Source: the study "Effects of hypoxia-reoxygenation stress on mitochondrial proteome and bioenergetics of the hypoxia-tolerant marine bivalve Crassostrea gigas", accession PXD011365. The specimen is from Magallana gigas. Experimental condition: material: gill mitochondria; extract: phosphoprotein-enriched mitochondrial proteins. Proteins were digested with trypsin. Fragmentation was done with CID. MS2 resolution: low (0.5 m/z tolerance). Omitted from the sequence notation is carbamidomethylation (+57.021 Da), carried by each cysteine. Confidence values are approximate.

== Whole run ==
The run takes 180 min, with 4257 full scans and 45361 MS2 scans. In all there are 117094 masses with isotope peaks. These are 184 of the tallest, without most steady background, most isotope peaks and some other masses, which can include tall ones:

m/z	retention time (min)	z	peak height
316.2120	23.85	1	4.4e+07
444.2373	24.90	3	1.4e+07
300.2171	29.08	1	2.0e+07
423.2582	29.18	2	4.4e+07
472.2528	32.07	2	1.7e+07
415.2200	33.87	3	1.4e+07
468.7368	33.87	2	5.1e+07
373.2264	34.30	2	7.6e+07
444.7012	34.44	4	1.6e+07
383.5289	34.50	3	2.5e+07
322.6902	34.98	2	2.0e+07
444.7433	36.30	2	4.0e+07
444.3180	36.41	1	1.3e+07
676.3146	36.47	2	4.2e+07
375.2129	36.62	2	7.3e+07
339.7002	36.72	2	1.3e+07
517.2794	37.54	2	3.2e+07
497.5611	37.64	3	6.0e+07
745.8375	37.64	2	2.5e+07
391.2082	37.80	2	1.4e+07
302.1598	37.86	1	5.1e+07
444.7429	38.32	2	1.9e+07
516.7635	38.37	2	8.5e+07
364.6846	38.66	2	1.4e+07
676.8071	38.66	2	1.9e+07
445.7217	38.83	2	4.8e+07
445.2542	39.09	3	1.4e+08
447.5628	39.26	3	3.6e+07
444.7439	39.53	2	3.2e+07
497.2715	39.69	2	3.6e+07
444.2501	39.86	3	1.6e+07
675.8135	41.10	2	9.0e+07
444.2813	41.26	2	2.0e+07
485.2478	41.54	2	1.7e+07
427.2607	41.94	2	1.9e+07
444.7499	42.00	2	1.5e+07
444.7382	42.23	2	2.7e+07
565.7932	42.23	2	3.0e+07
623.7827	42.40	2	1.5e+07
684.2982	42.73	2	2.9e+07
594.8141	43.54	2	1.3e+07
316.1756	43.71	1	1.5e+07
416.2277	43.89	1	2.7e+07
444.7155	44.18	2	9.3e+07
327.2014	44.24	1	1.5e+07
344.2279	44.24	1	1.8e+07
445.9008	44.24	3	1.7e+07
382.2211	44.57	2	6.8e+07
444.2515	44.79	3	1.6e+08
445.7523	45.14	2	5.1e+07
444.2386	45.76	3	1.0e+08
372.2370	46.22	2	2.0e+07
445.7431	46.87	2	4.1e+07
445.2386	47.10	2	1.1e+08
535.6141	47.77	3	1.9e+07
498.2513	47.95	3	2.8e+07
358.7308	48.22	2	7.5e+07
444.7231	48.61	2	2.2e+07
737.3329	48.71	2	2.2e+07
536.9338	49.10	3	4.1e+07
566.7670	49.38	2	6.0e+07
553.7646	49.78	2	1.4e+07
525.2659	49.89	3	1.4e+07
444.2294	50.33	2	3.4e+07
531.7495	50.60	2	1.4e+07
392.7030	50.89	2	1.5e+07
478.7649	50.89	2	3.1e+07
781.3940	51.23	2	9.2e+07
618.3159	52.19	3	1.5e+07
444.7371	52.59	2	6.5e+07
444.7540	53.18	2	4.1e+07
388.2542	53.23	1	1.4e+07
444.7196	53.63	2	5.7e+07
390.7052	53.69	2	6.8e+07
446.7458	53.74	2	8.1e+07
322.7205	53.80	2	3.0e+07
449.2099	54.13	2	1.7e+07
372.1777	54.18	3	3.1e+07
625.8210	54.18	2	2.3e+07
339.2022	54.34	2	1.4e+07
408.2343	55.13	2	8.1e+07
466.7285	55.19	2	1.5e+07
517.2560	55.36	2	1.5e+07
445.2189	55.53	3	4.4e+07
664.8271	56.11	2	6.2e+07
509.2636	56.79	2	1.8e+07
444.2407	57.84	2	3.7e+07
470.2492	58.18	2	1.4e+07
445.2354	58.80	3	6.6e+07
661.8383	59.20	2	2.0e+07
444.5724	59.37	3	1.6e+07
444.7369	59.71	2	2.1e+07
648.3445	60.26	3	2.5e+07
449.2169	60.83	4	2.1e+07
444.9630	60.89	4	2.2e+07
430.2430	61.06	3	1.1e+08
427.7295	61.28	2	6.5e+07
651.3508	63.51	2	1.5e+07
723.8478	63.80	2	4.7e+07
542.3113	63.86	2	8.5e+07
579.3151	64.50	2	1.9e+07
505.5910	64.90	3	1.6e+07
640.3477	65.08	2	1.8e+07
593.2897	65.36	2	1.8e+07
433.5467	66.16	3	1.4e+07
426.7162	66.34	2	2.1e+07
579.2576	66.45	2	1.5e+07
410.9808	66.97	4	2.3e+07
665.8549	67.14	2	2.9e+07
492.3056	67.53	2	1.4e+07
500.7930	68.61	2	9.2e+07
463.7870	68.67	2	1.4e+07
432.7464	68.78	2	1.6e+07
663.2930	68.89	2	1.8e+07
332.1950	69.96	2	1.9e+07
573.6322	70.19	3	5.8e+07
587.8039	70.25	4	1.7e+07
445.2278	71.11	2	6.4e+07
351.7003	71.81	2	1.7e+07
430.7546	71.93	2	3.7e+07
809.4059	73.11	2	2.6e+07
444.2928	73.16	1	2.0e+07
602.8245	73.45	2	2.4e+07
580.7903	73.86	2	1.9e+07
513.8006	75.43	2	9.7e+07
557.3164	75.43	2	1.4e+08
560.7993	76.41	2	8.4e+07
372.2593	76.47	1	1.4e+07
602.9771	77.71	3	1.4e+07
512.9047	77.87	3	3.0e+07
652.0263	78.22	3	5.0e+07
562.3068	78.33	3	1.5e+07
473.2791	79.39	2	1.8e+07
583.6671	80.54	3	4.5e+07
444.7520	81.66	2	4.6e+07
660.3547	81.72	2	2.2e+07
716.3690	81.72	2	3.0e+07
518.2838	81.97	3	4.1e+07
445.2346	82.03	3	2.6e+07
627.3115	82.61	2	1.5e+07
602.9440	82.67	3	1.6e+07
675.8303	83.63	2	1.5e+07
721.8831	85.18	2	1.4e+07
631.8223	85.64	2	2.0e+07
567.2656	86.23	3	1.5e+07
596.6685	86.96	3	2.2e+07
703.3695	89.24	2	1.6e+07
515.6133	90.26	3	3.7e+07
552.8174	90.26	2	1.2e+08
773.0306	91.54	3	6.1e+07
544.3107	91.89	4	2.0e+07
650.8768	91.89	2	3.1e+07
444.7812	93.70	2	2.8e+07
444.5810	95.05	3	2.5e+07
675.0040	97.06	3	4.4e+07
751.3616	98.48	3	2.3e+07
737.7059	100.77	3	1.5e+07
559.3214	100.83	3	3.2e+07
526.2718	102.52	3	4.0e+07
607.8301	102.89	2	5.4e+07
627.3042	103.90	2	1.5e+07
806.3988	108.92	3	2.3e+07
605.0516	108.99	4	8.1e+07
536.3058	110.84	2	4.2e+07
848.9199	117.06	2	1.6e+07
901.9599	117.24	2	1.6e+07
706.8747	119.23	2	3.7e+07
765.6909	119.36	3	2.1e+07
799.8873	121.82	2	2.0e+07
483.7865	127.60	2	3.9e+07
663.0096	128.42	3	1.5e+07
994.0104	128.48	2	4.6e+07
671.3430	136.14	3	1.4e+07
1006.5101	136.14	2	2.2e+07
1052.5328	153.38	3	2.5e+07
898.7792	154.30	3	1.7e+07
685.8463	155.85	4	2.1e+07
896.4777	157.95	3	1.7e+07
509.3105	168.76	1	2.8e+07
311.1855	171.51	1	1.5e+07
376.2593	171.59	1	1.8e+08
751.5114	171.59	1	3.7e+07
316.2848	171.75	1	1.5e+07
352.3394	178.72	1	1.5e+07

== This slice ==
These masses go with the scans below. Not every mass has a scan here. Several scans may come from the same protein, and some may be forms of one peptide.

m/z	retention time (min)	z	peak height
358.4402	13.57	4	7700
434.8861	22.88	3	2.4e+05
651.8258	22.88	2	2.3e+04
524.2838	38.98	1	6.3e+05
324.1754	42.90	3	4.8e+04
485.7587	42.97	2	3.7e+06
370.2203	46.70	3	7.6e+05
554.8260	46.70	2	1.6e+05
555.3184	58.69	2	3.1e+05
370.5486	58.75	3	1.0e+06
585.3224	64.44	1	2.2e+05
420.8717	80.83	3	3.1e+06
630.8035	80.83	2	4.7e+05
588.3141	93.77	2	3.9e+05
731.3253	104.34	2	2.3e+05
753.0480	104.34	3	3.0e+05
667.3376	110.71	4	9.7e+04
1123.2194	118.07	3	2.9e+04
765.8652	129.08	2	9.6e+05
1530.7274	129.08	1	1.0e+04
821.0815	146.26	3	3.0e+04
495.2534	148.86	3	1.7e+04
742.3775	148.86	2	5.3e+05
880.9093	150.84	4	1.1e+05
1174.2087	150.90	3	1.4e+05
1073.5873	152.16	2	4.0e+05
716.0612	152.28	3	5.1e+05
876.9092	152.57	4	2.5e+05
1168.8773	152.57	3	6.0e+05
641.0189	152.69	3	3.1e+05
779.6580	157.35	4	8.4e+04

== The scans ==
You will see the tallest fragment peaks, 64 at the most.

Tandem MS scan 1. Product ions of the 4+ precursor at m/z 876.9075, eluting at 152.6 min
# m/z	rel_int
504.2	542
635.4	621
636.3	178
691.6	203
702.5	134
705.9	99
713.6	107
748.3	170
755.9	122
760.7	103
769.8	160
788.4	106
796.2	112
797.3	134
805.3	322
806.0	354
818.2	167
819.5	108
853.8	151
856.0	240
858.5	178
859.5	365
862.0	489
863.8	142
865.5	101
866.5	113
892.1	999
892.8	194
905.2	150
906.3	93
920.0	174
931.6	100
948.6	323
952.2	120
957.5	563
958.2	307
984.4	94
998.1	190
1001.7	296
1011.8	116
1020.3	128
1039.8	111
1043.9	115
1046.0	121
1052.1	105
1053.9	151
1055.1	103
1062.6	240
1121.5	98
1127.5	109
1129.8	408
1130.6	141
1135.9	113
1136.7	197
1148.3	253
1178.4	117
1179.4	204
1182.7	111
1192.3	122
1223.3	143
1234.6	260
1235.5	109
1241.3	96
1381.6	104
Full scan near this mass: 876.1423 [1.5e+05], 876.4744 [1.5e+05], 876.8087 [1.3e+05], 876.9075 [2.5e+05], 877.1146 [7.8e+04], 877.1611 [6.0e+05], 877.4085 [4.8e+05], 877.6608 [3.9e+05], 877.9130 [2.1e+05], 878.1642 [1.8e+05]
Peak annotations: b17 2+ at 892.1, y6 at 635.4, y5 at 504.2, y16 2+ at 862.0, b21 2+ at 1129.8, b18 2+ at 948.6, y15 2+ at 805.3, b12 at 1234.6, y20 2+ at 1062.6, b22 2+ at 1179.4, y19 2+ at 998.1, y6 iso1 at 636.3, y8-H2O at 858.5, y7 at 748.3, b7 at 702.5, b12 iso1 at 1235.5, b13 at 1381.6, y13 2+ at 705.9, b11 at 1121.5
Peptide call: VPAFESASGDCLFESNAIAQYVSNAQLMGANSR, 0.90
From: Elongation factor 1-gamma (A0A8W8I0T1, Magallana gigas)

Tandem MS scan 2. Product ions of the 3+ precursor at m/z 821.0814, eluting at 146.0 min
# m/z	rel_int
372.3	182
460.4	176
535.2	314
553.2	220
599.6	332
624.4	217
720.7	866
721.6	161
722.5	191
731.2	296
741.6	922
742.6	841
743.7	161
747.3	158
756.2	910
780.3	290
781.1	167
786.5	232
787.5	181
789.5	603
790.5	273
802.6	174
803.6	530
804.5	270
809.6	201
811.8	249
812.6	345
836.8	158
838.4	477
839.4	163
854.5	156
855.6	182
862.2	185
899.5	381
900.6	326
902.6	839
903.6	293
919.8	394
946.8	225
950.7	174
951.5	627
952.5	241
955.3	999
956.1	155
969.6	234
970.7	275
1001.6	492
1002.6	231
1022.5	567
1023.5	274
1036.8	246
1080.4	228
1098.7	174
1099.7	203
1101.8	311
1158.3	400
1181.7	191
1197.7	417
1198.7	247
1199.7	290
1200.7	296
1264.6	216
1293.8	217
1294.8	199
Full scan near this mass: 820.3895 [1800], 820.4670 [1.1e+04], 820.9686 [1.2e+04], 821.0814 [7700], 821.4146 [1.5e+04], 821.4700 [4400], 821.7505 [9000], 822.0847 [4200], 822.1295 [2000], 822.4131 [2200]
Peak annotations: y19 2+ at 955.3, y15 2+ at 756.2, y14 2+ at 720.7, y9 at 902.6, b17 2+ or b8 at 951.5, y8 at 789.5, b9 at 1022.5, y10 at 1001.6, b7 at 838.4, y12 at 1197.7, b22 2+ at 1158.3, y18 2+ at 919.8, y16 2+ at 812.6, y12 2+ at 599.6, b4-H2O at 535.2, b21 2+ at 1101.8, b13 2+ at 731.2, y9 iso1 at 903.6, b9 iso1 at 1023.5, y8 iso1 at 790.5, y12 iso1 at 1198.7, y20 2+ at 1036.8, y10 iso1 at 1002.6, y21 2+ at 1080.4, b4 at 553.2, b11 at 1264.6, y17 2+ at 862.2, b3-H2O at 372.3, b7 iso1 at 839.4
Peptide call: (+42.01)-MESYADVIANQPVVIDNGSGVIK, 0.99
From: Alpha-centractin (CGI_10012333, K1Q811, Magallana gigas)

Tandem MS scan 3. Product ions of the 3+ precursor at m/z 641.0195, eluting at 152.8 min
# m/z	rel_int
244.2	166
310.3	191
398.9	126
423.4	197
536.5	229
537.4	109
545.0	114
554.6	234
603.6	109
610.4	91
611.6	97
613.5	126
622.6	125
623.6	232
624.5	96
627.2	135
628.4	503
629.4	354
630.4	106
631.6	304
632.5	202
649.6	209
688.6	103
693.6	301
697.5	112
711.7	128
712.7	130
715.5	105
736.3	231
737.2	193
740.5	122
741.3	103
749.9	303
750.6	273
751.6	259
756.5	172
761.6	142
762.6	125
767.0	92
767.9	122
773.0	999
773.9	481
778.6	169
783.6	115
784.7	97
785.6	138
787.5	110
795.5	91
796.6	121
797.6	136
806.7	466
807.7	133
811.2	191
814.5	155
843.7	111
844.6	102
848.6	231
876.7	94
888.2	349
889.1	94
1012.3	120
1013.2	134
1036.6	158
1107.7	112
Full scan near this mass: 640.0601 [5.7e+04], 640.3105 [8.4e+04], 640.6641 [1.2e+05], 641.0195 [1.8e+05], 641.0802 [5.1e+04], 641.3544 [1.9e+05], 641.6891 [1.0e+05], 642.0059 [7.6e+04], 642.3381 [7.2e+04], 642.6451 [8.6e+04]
Peak annotations: b6 at 628.4, b15 2+ at 806.7, b16 2+ at 888.2, y5-H2O at 631.6, b14 2+ at 749.9, b13 2+ at 693.6, y9 2+ at 554.6, y4 at 536.5, y5 at 649.6, y3 at 423.4, y2 at 310.3, b8 at 814.5, y13 2+ at 761.6, b8-H2O 2+ at 398.9, y9 at 1107.7, b7-H2O at 697.5, y4 iso1 at 537.4, b7 at 715.5, y7 at 876.7, b6-H2O at 610.4
Peptide call: ISQADISVACNLLLLYK, 0.99
From: Elongation factor 1-gamma (A0A8W8I0T1, Magallana gigas)

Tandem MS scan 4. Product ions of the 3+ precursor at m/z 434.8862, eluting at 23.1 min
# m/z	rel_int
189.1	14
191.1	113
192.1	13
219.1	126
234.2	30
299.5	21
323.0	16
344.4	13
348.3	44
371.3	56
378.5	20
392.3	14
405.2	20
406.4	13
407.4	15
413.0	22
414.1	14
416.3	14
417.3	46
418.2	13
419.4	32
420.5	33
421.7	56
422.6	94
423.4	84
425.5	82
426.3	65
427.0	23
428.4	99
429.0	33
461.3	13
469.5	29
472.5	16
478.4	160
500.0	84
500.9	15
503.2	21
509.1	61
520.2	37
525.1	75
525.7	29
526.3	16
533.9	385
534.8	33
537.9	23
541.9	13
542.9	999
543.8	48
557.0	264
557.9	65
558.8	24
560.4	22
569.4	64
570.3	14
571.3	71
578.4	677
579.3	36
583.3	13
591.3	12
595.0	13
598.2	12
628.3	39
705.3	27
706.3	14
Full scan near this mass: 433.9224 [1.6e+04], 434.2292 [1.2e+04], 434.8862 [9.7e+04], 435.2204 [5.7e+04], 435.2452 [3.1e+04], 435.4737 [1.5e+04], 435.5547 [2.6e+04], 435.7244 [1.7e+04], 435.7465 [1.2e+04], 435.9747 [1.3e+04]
Peak annotations: y11 2+ at 542.9, y12 2+ at 578.4, y11-H2O 2+ at 533.9, b9 2+ or y10 2+ at 478.4, b2 at 219.1, a2 at 191.1, y6 at 520.2, y8 at 705.3, y8 iso1 at 706.3
Peptide call: FAELHGQTAGSGK, 0.99
From: Elongation factor 1-gamma (A0A8W8I0T1, Magallana gigas)

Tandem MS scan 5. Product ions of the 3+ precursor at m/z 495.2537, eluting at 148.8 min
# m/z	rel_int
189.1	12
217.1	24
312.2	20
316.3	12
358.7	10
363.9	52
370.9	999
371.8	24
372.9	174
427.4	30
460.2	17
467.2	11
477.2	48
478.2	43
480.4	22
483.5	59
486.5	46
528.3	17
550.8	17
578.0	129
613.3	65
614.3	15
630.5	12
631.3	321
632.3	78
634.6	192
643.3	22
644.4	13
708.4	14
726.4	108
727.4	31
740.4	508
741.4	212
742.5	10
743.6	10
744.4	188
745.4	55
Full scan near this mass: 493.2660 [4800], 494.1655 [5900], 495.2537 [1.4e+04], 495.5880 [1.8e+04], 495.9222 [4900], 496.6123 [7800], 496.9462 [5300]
Peak annotations: y5 2+ at 370.9, y5 at 740.4, b6 at 631.3, y5 iso1 at 741.4, y10 2+ at 634.6, b7 at 744.4, b7 2+ at 372.9, y9 2+ at 578.0, b7-H2O at 726.4, b6 iso1 at 632.3, b6-H2O at 613.3, b7 iso1 at 745.4, b7-H2O 2+ at 363.9, b7-H2O iso1 at 727.4, y6 2+ at 427.4, b2 at 217.1, y3 at 480.4, y4 at 643.3, b6-H2O iso1 at 614.3
Peptide call: DTLTEALPYFWK, 0.99
From: Elongation factor 1-gamma (A0A8W8I0T1, Magallana gigas)

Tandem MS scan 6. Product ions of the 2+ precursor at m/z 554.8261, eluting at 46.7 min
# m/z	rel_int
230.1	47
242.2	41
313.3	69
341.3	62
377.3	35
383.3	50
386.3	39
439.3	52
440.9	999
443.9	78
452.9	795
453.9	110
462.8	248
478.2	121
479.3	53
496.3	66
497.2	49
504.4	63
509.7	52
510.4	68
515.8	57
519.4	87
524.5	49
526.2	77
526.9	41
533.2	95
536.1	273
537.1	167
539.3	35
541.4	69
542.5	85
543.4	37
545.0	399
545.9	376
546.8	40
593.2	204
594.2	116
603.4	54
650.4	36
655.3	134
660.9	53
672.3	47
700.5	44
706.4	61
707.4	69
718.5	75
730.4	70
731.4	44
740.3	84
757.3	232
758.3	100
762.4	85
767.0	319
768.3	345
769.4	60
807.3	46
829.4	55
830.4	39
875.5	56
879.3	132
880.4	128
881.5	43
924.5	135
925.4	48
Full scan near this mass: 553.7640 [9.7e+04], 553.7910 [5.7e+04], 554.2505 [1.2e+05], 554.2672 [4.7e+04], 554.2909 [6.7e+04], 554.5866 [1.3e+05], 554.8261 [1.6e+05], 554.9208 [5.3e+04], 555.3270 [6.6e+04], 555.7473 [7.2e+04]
Peak annotations: y7 at 768.3, y9 2+ at 462.8, y9 at 924.5, y6 at 655.3, y10 2+ at 519.4, b8 at 762.4, b4 at 341.3, y7 iso1 at 769.4, b9 at 875.5, y9 iso1 at 925.4, b3 at 242.2
Peptide call: ALGVLNGHLSK, 0.99
From: Elongation factor 1-gamma (A0A8W8I0T1, Magallana gigas)

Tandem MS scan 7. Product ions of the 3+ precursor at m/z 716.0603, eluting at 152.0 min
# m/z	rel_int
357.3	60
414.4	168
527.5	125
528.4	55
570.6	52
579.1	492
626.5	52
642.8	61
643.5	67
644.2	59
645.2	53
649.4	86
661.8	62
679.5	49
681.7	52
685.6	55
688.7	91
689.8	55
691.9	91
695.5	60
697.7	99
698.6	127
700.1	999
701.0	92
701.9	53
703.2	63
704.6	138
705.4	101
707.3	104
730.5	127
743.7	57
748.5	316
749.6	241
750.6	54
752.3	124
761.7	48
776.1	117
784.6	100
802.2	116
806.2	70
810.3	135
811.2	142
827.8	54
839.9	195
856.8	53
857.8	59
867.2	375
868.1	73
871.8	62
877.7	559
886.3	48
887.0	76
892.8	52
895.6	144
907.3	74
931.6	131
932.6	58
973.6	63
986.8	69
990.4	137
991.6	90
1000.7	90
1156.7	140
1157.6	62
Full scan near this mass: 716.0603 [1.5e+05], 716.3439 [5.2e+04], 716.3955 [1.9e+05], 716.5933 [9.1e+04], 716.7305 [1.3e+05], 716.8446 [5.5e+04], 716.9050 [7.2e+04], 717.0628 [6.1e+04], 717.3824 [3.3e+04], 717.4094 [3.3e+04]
Peak annotations: y13 2+ at 700.1, y11 2+ at 579.1, b15 2+ at 867.2, b6 at 748.5, y4 at 414.4, b16 2+ at 895.6, y11 at 1156.7, b8 at 990.4, b14 2+ at 810.3, y9 at 931.6, b6-H2O at 730.5, y5 at 527.5, y8 at 784.6, y7 at 697.7, b8 iso1 at 991.6, b18 2+ at 1000.7, b5 at 649.4, y17 2+ at 907.3, y15 2+ at 806.2, b8-NH3 at 973.6, y11 iso1 at 1157.6, y3 at 357.3, y9 iso1 at 932.6, y5 iso1 at 528.4, y16 2+ at 856.8, y6 at 626.5, y7-H2O at 679.5
Peptide call: WFTTLVNQPQFSAVIGPLK, 0.99
From: Elongation factor 1-gamma (A0A8W8I0T1, Magallana gigas)

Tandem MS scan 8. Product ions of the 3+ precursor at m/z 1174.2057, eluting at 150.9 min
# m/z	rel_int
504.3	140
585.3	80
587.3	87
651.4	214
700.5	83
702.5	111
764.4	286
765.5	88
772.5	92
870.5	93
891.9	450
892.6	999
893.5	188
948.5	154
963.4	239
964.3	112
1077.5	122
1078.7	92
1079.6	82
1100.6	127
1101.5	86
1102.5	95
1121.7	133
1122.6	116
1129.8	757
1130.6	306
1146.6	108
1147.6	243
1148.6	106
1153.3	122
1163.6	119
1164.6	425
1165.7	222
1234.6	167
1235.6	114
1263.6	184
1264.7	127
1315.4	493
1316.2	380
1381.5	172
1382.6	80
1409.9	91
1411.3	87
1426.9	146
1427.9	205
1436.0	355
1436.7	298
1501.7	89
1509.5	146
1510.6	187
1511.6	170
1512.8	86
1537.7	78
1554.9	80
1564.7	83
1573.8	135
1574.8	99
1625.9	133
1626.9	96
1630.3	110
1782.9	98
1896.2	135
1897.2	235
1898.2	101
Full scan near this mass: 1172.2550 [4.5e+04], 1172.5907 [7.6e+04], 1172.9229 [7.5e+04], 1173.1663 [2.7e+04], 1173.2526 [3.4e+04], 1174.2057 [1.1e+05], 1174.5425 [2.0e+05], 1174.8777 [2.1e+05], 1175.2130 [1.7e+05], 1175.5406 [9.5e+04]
Compared with scan 1, the neutral mass is about 15.99 Da heavier. The peaks in common include that scan's b7, b11, b12, b13, b17 2+, b18 2+, b21 2+ and y5. Shifted by that mass: that scan's y6 to 651.4, y7 to 764.4.
Peak annotations: y8 at 892.6, b21 2+ at 1129.8, b25 2+ at 1315.4, b17 2+ at 891.9, y11 at 1164.6, b27 2+ at 1436.0, y7 at 764.4, y11-NH3 at 1147.6, y9 at 963.4, y11 iso1 at 1165.7, y6 at 651.4, y8 iso1 at 893.5, b14 at 1510.6, y12 at 1263.6, b13 at 1381.5, b14 iso1 at 1511.6, b12 at 1234.6, b18 2+ at 948.5, b27-H2O 2+ or y13 at 1426.9, b28 2+ at 1509.5, y5 at 504.3, b11 at 1121.7, y15 at 1625.9, y12 iso1 at 1264.7, y10 at 1077.5, b11 iso1 at 1122.6, b12 iso1 at 1235.6, y9 iso1 at 964.3, b7 at 702.5, b31 2+ at 1630.3, y11-H2O at 1146.6, y11-NH3 iso1 at 1148.6, b17 at 1782.9, y15 iso1 at 1626.9, y7 iso1 at 765.5, y14 at 1554.9, b13 iso1 at 1382.6
Peptide call: VPAFESASGDCLFESNAIAQYVSNAQLM(+15.99)GANSR, 0.99
From: Elongation factor 1-gamma (A0A8W8I0T1, Magallana gigas)

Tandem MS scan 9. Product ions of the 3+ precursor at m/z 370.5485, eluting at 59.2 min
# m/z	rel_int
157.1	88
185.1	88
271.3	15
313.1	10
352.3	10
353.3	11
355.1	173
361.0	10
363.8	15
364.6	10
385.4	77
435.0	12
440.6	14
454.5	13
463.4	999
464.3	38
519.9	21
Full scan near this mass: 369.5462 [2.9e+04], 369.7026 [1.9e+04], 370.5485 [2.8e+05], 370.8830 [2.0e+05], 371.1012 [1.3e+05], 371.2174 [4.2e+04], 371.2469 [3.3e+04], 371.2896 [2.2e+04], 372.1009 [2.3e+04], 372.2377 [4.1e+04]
Peak annotations: y9 2+ at 463.4, a2 at 157.1, b2 at 185.1, y7 2+ at 385.4, y10 2+ at 519.9
Peptide call: ALGVLN(+0.98)GHLSK, 0.90
From: Elongation factor 1-gamma (A0A8W8I0T1, Magallana gigas)

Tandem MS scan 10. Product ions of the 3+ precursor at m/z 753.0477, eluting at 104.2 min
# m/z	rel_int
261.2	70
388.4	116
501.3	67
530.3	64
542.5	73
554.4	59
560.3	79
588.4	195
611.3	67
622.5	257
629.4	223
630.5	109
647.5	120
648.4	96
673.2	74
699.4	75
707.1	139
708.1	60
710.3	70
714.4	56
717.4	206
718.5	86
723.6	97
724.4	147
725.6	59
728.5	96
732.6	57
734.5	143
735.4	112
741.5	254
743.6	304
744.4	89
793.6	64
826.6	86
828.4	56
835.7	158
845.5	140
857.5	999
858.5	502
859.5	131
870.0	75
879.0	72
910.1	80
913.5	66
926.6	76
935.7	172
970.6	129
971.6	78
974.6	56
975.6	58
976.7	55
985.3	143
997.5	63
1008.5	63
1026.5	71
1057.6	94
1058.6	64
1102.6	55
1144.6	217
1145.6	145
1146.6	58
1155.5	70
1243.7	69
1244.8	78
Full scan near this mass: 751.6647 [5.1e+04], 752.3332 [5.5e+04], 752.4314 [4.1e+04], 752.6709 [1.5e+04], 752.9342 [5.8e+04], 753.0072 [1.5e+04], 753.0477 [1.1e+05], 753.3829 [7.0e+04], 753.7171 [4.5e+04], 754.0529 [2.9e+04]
Peak annotations: y6 at 717.4, y5 at 588.4, b16 2+ at 935.7, b14 2+ at 835.7, b17 2+ at 985.3, y7 at 845.5, b12 2+ at 707.1, y3 at 388.4, b6 at 728.5, y6 iso1 at 718.5, b14-H2O 2+ at 826.6, b15-H2O 2+ at 870.0, y11 2+ at 673.2, b15 2+ at 879.0, b9 at 1026.5, b10 at 1155.5, y4 at 501.3, b8 at 913.5, y8 at 974.6, y7-NH3 at 828.4, y9 at 1102.6
Peptide call: EKVELENALEQEQESLVNR, 0.99
From: Coiled-coil domain-containing protein 6 (CGI_10018613, K1QUY9, Magallana gigas)

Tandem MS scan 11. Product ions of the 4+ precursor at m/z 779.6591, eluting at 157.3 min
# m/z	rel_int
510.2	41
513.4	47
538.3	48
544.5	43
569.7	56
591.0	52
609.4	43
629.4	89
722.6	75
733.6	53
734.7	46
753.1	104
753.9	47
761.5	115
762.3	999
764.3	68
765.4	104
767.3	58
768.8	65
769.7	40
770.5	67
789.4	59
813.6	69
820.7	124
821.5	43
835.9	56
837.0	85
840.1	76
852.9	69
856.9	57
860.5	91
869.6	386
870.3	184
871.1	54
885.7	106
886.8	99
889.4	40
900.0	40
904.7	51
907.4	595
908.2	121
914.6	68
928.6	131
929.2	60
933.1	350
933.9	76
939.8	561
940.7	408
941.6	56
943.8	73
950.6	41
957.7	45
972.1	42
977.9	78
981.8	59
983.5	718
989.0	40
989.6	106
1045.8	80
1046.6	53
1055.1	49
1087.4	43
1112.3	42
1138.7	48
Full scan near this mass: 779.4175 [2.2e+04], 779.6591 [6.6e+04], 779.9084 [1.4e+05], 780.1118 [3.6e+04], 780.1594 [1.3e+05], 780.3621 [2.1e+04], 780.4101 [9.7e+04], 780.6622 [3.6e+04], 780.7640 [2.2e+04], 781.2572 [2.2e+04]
Peak annotations: y25 3+ at 983.5, y23 3+ at 907.4, y22 3+ at 869.6, y16 2+ at 933.1, y21 3+ at 820.7, y17 2+ at 989.6, b23 3+ at 860.5, y11 2+ or a6 at 629.4, y14 2+ at 840.1, b7 at 813.6, y4 at 538.3, b10 at 1138.7, y7 at 821.5, y5 at 609.4, b5 at 510.2, y8 at 950.6
Peptide call: APEVLFRPDLIGEEYEGIHEVLAYSIR, 0.99
From: Alpha-centractin (CGI_10012333, K1Q811, Magallana gigas)

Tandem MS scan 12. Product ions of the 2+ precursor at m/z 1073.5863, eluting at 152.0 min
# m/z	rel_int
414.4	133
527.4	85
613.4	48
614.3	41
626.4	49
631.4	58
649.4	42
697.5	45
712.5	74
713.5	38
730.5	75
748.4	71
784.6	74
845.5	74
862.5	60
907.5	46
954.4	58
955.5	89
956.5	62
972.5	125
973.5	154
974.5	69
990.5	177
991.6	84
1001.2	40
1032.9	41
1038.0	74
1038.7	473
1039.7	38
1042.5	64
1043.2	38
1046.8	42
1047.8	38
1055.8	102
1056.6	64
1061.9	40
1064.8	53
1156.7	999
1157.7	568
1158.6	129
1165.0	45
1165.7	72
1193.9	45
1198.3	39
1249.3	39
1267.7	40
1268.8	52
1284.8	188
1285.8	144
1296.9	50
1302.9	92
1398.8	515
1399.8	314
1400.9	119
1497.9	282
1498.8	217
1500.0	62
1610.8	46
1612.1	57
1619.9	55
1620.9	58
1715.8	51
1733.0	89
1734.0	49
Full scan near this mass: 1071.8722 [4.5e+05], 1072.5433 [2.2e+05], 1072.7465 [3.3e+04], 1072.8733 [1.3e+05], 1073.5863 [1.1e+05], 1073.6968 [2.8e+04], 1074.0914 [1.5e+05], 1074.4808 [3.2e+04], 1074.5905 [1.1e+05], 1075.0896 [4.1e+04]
The same neutral mass as scan 7, in a different charge state and at about the same time. The peaks in common include scan 7's b6, b8, y4, y5, y6, y7, y8 and y11.
Peak annotations: y11 at 1156.7, y11 iso1 at 1157.7, y13 at 1398.8, y13 iso1 at 1399.8, y14 at 1497.9, y14 iso1 at 1498.8, y12 at 1284.8, b8 at 990.5, b8-NH3 at 973.5, y12 iso1 at 1285.8, y4 at 414.4, b8-H2O at 972.5, b15 at 1733.0, y5 at 527.4, b8 iso1 at 991.6, b6-H2O at 730.5, b7-NH3 at 845.5, y8 at 784.6, b6 at 748.4, b8-NH3 iso1 at 974.5, y10-NH3 at 1042.5, b7 at 862.5, b14 iso1 at 1620.9, b5-H2O at 631.4, b14 at 1619.9, precursor-H2O 2+ at 1064.8, b15-NH3 at 1715.8, b15 iso1 at 1734.0, y6 at 626.4, y15 at 1610.8, y7 at 697.5, b5 at 649.4, y12-NH3 at 1267.7
Peptide call: WFTTLVNQPQFSAVIGPLK, 0.99
From: Elongation factor 1-gamma (A0A8W8I0T1, Magallana gigas)

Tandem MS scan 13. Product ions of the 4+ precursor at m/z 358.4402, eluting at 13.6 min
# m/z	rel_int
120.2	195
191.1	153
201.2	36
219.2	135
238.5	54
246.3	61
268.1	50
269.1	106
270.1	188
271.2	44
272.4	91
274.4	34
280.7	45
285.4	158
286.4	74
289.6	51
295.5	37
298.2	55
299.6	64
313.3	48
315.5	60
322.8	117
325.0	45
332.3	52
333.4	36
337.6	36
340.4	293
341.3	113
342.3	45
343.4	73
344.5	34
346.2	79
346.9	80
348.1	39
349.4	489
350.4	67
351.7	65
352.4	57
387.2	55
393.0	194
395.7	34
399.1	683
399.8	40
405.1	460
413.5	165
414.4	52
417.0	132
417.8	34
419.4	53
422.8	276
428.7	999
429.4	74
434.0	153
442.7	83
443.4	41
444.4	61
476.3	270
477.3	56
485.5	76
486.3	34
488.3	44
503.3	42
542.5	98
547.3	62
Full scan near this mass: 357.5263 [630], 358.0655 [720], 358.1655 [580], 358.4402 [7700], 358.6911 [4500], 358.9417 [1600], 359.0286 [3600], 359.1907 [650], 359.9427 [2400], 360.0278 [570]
Peak annotations: y13 3+ at 428.7, y12 3+ at 405.1, y5 at 476.3, imm. F at 120.2, a2 at 191.1, b2 at 219.2, y11 2+ at 542.5, b8 2+ at 442.7, y6 at 547.3, y5 iso1 at 477.3, y4 at 419.4, y3 at 332.3
Peptide call: FAELHGQTAGSGKK, 0.99
From: Elongation factor 1-gamma (A0A8W8I0T1, Magallana gigas)

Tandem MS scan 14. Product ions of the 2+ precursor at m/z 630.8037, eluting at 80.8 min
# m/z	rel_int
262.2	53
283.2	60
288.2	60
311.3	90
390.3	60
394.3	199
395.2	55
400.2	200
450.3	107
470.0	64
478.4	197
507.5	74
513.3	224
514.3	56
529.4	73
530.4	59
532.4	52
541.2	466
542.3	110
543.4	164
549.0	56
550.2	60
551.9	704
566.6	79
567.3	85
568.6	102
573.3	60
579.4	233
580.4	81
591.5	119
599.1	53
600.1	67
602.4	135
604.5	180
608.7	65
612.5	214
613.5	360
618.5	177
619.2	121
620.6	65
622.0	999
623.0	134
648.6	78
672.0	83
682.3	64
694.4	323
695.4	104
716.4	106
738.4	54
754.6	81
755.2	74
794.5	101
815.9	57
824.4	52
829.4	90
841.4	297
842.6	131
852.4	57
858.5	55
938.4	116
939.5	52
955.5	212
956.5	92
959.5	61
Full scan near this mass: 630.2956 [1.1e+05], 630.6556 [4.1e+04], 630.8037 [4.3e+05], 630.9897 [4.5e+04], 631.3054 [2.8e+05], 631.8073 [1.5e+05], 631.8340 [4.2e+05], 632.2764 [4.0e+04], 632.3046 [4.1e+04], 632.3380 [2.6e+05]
Peak annotations: precursor-H2O 2+ at 622.0, y8 2+ at 551.9, y5 at 694.4, y6 at 841.4, y4 at 579.4, y7 at 955.5, y7 2+ at 478.4, y9 2+ at 602.4, y6 iso1 at 842.6, y7-NH3 at 938.4, y3 at 450.3, y5 iso1 at 695.4, y7 iso1 at 956.5, b5 at 567.3, y4 iso1 at 580.4, b6 at 682.3, b5-NH3 at 550.2, b3-H2O at 288.2, y6-NH3 at 824.4, y7-NH3 iso1 at 939.5
Peptide call: GTFNFDEFKR, 0.99
From: Elongation factor 1-gamma (A0A8W8I0T1, Magallana gigas)

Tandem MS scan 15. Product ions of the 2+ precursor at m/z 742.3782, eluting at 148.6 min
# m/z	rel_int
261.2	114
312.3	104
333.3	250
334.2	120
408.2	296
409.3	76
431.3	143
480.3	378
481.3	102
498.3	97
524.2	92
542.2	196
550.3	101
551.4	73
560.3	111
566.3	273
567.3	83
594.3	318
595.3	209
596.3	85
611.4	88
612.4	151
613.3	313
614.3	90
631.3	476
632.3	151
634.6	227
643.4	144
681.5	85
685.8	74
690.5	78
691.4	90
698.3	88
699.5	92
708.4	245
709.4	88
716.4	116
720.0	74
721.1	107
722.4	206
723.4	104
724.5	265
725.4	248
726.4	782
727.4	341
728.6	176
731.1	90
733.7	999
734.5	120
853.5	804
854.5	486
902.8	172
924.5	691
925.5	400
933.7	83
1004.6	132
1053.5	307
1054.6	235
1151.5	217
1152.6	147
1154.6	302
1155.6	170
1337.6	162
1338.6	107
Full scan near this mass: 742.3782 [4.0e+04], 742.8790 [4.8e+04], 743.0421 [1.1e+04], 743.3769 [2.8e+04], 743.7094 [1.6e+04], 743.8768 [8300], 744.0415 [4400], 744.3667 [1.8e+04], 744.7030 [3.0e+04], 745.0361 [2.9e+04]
The same neutral mass as scan 5, at another charge and at about the same time. Shared peaks include that scan's b6, y3, y4 and y10 2+.
Peak annotations: precursor-H2O 2+ at 733.7, y6 at 853.5, b7-H2O at 726.4, y7 at 924.5, y6 iso1 at 854.5, b6 at 631.3, y7 iso1 at 925.5, y3 at 480.3, b7-H2O iso1 at 727.4, b6-H2O at 613.3, y8 at 1053.5, y9 at 1154.6, y2 at 333.3, y8 iso1 at 1054.6, y10 2+ at 634.6, b10 at 1151.5, y5-H2O at 722.4, b5-H2O at 542.2, y9 iso1 at 1155.6, b11 at 1337.6, b6 iso1 at 632.3, b10 iso1 at 1152.6, y4 at 643.4, b4 at 431.3, b9 at 1004.6, a7 at 716.4, b5 at 560.3, b11 iso1 at 1338.6, y5-H2O iso1 at 723.4, y3 iso1 at 481.3, b6-H2O iso1 at 614.3
Peptide call: DTLTEALPYFWK, 0.99
From: Elongation factor 1-gamma (A0A8W8I0T1, Magallana gigas)

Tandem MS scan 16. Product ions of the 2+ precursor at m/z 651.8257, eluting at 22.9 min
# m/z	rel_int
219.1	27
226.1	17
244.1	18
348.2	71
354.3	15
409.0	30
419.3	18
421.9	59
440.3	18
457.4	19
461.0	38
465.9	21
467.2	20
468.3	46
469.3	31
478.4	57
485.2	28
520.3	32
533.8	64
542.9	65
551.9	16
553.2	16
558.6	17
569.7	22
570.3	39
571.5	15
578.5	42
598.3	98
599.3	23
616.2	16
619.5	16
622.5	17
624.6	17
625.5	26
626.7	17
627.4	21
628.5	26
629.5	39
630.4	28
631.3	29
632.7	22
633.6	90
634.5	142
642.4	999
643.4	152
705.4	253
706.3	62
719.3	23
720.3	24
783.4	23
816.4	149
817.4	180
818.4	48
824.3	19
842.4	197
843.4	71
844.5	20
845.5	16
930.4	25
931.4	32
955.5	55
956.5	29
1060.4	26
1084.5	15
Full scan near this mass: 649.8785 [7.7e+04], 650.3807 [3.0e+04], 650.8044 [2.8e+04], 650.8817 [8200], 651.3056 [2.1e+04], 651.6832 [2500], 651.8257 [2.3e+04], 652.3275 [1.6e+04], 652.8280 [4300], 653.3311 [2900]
The same neutral mass as scan 4, at another charge and at about the same time. Shared peaks include scan 4's b2, y6, y8, y11 2+ and y12 2+.
Peak annotations: precursor-H2O 2+ at 642.4, y8 at 705.4, y9 at 842.4, b5 at 598.3, y9 iso1 at 843.4, y11 2+ at 542.9, y8 iso1 at 706.3, y9 2+ at 421.9, y12 2+ at 578.5, a5 at 570.3, y6 at 520.3, y7-NH3 at 631.3, b2 at 219.1, b5 iso1 at 599.3, b7 at 783.4, a6 at 627.4
Peptide call: FAELHGQTAGSGK, 0.99
From: Elongation factor 1-gamma (A0A8W8I0T1, Magallana gigas)

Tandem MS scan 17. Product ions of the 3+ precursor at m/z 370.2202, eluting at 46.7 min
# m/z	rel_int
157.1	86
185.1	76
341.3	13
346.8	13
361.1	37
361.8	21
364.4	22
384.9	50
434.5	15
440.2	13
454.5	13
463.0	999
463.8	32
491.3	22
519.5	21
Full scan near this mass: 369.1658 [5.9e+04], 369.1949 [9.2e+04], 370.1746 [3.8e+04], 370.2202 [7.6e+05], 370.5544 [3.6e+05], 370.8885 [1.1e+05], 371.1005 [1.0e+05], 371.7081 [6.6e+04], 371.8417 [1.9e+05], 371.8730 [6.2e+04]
Relative to scan 9, the neutral mass is about 0.98 Da lighter. Shared peaks include that scan's b2, y7 2+, y9 2+ and y10 2+.
Peak annotations: y9 2+ at 463.0, a2 at 157.1, b2 at 185.1, y7 2+ at 384.9, precursor-H2O 3+ at 364.4, y10 2+ at 519.5
Peptide call: ALGVLNGHLSK, 0.99
From: Elongation factor 1-gamma (A0A8W8I0T1, Magallana gigas)

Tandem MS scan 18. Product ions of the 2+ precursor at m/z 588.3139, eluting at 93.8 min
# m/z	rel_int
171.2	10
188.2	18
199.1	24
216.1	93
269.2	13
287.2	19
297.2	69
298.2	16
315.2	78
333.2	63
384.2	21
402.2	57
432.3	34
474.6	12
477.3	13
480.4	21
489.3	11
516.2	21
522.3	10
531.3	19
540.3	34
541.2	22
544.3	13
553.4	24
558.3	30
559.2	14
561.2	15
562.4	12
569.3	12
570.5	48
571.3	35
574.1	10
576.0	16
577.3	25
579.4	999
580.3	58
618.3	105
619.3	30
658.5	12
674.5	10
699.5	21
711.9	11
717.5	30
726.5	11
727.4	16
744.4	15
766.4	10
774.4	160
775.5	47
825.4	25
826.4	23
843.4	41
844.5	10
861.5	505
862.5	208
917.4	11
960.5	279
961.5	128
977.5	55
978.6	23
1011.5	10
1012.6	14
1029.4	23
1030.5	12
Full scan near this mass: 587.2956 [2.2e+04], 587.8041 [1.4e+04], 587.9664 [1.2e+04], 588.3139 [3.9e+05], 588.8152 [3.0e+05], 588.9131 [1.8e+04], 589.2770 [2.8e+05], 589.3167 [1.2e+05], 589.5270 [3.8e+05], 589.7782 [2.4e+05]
Peak annotations: precursor-H2O 2+ at 579.4, y7 at 861.5, y8 at 960.5, y7 iso1 at 862.5, y6 at 774.4, y8 iso1 at 961.5, y4 at 618.3, b2 at 216.1, b3-H2O at 297.2, y2 at 333.2, b4 at 402.2, y6 iso1 at 775.5, b6-H2O at 540.3, y3 at 432.3, y4 iso1 at 619.3, y5 at 717.5, b6 at 558.3, b8-H2O at 825.4, b2-NH3 at 199.1, b9 at 1029.4, b4-H2O at 384.2, b6 iso1 at 559.2, b9 iso1 at 1030.5
Peptide call: NTVSGVWVWK, 0.99
From: Elongation factor 1-gamma (A0A8W8I0T1, Magallana gigas)

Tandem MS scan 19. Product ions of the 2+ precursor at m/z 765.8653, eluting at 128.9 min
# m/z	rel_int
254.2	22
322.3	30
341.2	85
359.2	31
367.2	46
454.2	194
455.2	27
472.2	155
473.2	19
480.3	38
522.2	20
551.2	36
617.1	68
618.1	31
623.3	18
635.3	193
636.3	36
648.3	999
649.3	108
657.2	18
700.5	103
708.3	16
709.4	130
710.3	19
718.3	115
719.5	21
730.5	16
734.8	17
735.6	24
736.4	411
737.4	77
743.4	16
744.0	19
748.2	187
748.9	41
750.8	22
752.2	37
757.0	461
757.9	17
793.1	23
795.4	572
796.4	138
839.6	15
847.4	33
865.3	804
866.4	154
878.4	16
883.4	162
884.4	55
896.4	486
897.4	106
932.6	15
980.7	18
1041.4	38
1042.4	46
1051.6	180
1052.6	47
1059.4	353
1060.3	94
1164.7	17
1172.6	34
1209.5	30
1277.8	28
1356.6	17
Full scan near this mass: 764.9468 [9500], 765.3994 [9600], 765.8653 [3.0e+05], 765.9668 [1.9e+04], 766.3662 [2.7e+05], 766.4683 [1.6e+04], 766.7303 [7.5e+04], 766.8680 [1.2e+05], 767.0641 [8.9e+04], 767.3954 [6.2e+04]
Peak annotations: y5 at 648.3, b8-H2O at 865.3, y6 at 795.4, y7 at 896.4, precursor-H2O 2+ at 757.0, b7 at 736.4, y8 at 1059.4, b5-H2O at 454.2, b6 at 635.3, b8 at 883.4, b5 at 472.2, b8-H2O iso1 at 866.4, y6 iso1 at 796.4, y12 2+ at 709.4, b7-H2O at 718.3, y5 iso1 at 649.3, y7 iso1 at 897.4, y12-H2O 2+ at 700.5, y8 iso1 at 1060.3, b4-H2O at 341.2, b7 iso1 at 737.4, b8 iso1 at 884.4, y8-NH3 at 1042.4, y8-H2O at 1041.4, b6 iso1 at 636.3, y4 at 551.2, y9 at 1172.6, b4 at 359.2, b11 at 1209.5, y2 at 322.3, b7-H2O iso1 at 719.5, b5 iso1 at 473.2, b12 at 1356.6, y7-H2O at 878.4
Peptide call: (+42.01)-ASGTLYTFPDNFR, 0.99
From: Elongation factor 1-gamma (A0A8W8I0T1, Magallana gigas)

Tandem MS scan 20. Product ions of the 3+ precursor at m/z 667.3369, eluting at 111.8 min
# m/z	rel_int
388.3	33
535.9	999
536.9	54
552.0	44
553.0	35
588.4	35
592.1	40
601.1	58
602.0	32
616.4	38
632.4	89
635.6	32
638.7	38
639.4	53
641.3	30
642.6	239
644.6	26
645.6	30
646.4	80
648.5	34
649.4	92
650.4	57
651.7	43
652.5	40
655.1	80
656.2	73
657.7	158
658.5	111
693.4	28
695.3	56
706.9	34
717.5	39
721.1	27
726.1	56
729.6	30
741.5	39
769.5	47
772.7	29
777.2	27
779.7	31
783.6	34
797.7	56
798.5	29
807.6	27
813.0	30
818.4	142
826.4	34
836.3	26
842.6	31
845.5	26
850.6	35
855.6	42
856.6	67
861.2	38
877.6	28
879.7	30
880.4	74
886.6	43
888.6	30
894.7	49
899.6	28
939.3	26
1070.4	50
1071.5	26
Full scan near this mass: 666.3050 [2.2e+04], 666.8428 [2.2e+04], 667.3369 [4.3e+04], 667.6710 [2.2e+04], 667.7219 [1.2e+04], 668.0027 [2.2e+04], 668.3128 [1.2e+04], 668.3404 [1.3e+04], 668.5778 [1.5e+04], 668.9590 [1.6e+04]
Against scan 10, the neutral mass is about 257.13 Da lighter. Recurring here: that scan's y3, y5 and y7. Moved by the same mass: that scan's b9 to 769.5 (b7 here).
Peak annotations: b11 2+ at 642.6, b7 at 769.5, y5 at 588.4, y3 at 388.3, y7 at 845.5
Peptide call: VELENALEQEQESLVNR, 0.90
From: Coiled-coil domain-containing protein 6 (CGI_10018613, K1QUY9, Magallana gigas)

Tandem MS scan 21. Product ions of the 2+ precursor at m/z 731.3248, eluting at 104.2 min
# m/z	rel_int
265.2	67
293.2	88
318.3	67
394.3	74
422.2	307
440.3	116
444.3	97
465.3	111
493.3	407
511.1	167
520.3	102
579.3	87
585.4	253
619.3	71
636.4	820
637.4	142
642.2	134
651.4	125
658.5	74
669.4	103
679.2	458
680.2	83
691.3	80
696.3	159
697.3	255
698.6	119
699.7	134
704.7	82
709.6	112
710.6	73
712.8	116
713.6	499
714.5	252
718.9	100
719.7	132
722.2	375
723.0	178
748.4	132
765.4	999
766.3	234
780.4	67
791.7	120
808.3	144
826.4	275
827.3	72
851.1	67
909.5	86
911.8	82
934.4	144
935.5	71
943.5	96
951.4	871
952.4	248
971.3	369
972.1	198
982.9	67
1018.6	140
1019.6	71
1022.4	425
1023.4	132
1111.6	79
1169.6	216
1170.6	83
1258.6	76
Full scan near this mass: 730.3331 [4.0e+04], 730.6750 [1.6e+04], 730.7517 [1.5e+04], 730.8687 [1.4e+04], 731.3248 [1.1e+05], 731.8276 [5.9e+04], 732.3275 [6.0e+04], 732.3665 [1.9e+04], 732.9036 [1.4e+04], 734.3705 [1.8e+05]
Peak annotations: y7 at 765.4, y8 at 951.4, y6 at 636.4, b5-H2O at 679.2, y9 at 1022.4, b4-H2O at 493.3, precursor-H2O 2+ at 722.2, b3-H2O at 422.2, b6 at 826.4, b5 at 697.3, y10 2+ at 585.4, y8 iso1 at 952.4, y7 iso1 at 766.3, y10 at 1169.6, b4 at 511.1, b6-H2O at 808.3, y8-NH3 at 934.4, y6 iso1 at 637.4, y7-NH3 at 748.4, y9 iso1 at 1023.4, b3 at 440.3, y4 at 465.3, a5 at 669.4, b2 at 293.2, y5 at 579.3, b5-H2O iso1 at 680.2, y10 iso1 at 1170.6, b10 at 1258.6, b6 iso1 at 827.3, y6-NH3 at 619.3, y8-NH3 iso1 at 935.5, a2 at 265.2, y3 at 318.3
Peptide call: EYFAWEGNFNGK, 0.99
From: Elongation factor 1-gamma (A0A8W8I0T1, Magallana gigas)

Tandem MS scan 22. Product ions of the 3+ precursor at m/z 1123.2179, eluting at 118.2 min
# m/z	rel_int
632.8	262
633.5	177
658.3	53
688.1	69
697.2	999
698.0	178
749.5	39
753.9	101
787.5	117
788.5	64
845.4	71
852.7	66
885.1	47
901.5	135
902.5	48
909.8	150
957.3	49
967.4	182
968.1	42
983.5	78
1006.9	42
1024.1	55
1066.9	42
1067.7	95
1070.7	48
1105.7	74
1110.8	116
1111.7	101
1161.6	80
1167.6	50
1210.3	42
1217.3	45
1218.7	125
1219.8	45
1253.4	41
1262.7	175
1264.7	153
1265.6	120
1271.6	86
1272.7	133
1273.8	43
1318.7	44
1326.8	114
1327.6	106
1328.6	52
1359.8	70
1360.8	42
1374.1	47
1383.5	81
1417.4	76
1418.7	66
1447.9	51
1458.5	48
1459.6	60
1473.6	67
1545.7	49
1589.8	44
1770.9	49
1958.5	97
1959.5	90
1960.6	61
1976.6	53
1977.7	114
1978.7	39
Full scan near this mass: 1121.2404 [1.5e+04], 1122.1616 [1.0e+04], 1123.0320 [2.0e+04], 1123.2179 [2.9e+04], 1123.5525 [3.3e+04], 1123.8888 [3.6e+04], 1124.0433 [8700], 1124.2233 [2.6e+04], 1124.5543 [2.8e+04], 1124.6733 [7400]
Peak annotations: y13 2+ at 697.2, y12 2+ at 632.8, y19 2+ at 967.4, y25 2+ at 1262.7, y12 at 1264.7, y18 2+ at 909.8, y24 2+ at 1218.7, y12 iso1 at 1265.6, y22 2+ at 1110.8, y26 2+ at 1326.8, y14 2+ at 753.9, y27 2+ at 1383.5, y23 2+ at 1161.6, y9 at 983.5, b8 at 845.4, y16 2+ at 852.7, y28 2+ at 1447.9, y11 at 1167.6, y10 at 1070.7
Peptide call: (+42.01)-ADSASELESDTSSIDGGPTLKPPSPAAVEQLQK, 0.99
From: Coiled-coil domain-containing protein 6 (CGI_10018613, K1QUY9, Magallana gigas)

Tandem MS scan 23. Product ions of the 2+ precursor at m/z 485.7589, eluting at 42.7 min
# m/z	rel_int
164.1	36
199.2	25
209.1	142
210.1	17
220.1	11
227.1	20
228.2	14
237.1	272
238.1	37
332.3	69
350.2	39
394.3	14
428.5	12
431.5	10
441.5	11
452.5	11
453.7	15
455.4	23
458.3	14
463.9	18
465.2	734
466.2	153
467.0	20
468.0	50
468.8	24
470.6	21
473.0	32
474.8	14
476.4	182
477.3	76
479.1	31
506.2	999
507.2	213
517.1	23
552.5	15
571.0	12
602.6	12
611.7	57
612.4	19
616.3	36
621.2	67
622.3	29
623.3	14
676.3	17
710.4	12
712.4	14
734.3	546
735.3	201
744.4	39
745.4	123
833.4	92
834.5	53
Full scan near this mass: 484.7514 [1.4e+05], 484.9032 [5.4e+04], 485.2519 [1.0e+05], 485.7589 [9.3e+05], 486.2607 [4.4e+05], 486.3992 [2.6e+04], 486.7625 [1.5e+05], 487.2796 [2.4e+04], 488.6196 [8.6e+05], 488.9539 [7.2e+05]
Peak annotations: y4 at 506.2, b4 at 465.2, y6 at 734.3, b2 at 237.1, y4 iso1 at 507.2, y6 iso1 at 735.3, b4 iso1 at 466.2, a2 at 209.1, y7 at 833.4, y7 iso1 at 834.5, b3 at 350.2
Peptide call: HVLDPSFR, 0.99
From: Elongation factor 1-gamma (A0A8W8I0T1, Magallana gigas)

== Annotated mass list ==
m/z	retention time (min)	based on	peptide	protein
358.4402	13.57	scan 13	FAELHGQTAGSGKK	Elongation factor 1-gamma (A0A8W8I0T1)
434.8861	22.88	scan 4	FAELHGQTAGSGK	Elongation factor 1-gamma (A0A8W8I0T1)
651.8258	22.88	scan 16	FAELHGQTAGSGK	Elongation factor 1-gamma (A0A8W8I0T1)
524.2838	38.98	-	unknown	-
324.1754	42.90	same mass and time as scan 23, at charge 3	HVLDPSFR	Elongation factor 1-gamma (A0A8W8I0T1)
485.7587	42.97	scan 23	HVLDPSFR	Elongation factor 1-gamma (A0A8W8I0T1)
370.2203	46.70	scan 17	ALGVLNGHLSK	Elongation factor 1-gamma (A0A8W8I0T1)
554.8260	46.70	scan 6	ALGVLNGHLSK	Elongation factor 1-gamma (A0A8W8I0T1)
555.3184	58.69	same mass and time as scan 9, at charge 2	ALGVLN(+0.98)GHLSK	Elongation factor 1-gamma (A0A8W8I0T1)
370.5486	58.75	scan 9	ALGVLN(+0.98)GHLSK	Elongation factor 1-gamma (A0A8W8I0T1)
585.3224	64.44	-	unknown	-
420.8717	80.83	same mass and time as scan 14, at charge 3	GTFNFDEFKR	Elongation factor 1-gamma (A0A8W8I0T1)
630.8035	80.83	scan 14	GTFNFDEFKR	Elongation factor 1-gamma (A0A8W8I0T1)
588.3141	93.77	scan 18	NTVSGVWVWK	Elongation factor 1-gamma (A0A8W8I0T1)
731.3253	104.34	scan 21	EYFAWEGNFNGK	Elongation factor 1-gamma (A0A8W8I0T1)
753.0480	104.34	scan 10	EKVELENALEQEQESLVNR	Coiled-coil domain-containing protein 6 (K1QUY9)
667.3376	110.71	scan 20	VELENALEQEQESLVNR	Coiled-coil domain-containing protein 6 (K1QUY9)
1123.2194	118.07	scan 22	(+42.01)-ADSASELESDTSSIDGGPTLKPPSPAAVEQLQK	Coiled-coil domain-containing protein 6 (K1QUY9)
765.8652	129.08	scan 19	(+42.01)-ASGTLYTFPDNFR	Elongation factor 1-gamma (A0A8W8I0T1)
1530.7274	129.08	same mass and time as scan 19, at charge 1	(+42.01)-ASGTLYTFPDNFR	Elongation factor 1-gamma (A0A8W8I0T1)
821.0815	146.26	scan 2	(+42.01)-MESYADVIANQPVVIDNGSGVIK	Alpha-centractin (K1Q811)
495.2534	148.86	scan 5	DTLTEALPYFWK	Elongation factor 1-gamma (A0A8W8I0T1)
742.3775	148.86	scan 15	DTLTEALPYFWK	Elongation factor 1-gamma (A0A8W8I0T1)
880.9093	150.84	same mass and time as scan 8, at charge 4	VPAFESASGDCLFESNAIAQYVSNAQLM(+15.99)GANSR	Elongation factor 1-gamma (A0A8W8I0T1)
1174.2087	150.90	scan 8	VPAFESASGDCLFESNAIAQYVSNAQLM(+15.99)GANSR	Elongation factor 1-gamma (A0A8W8I0T1)
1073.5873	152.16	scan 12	WFTTLVNQPQFSAVIGPLK	Elongation factor 1-gamma (A0A8W8I0T1)
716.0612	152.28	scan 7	WFTTLVNQPQFSAVIGPLK	Elongation factor 1-gamma (A0A8W8I0T1)
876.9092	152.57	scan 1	VPAFESASGDCLFESNAIAQYVSNAQLMGANSR	Elongation factor 1-gamma (A0A8W8I0T1)
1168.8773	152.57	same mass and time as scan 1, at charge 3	VPAFESASGDCLFESNAIAQYVSNAQLMGANSR	Elongation factor 1-gamma (A0A8W8I0T1)
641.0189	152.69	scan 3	ISQADISVACNLLLLYK	Elongation factor 1-gamma (A0A8W8I0T1)
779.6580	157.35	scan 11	APEVLFRPDLIGEEYEGIHEVLAYSIR	Alpha-centractin (K1Q811)

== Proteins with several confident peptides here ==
- Scans 1, 3, 4, 5, 6, 7, 8, 9, 12, 13, 14, 15, 16, 17, 18, 19, 21 and 23: 12 peptides of Elongation factor 1-gamma (A0A8W8I0T1, Magallana gigas). These scans cover residues 2-14, 55-87, 135-145, 154-178, 187-205, 218-231, 270-279, 285-296, 353-362 and 399-410 of its 419 residues.
- Scans 2 and 11: 2 peptides of Alpha-centractin (CGI_10012333, K1Q811, Magallana gigas). These scans cover residues 1-23 and 259-285 of its 377 residues.
- Scans 10, 20 and 22: 3 peptides of Coiled-coil domain-containing protein 6 (CGI_10018613, K1QUY9, Magallana gigas). These scans cover residues 2-34 and 171-189 of its 450 residues.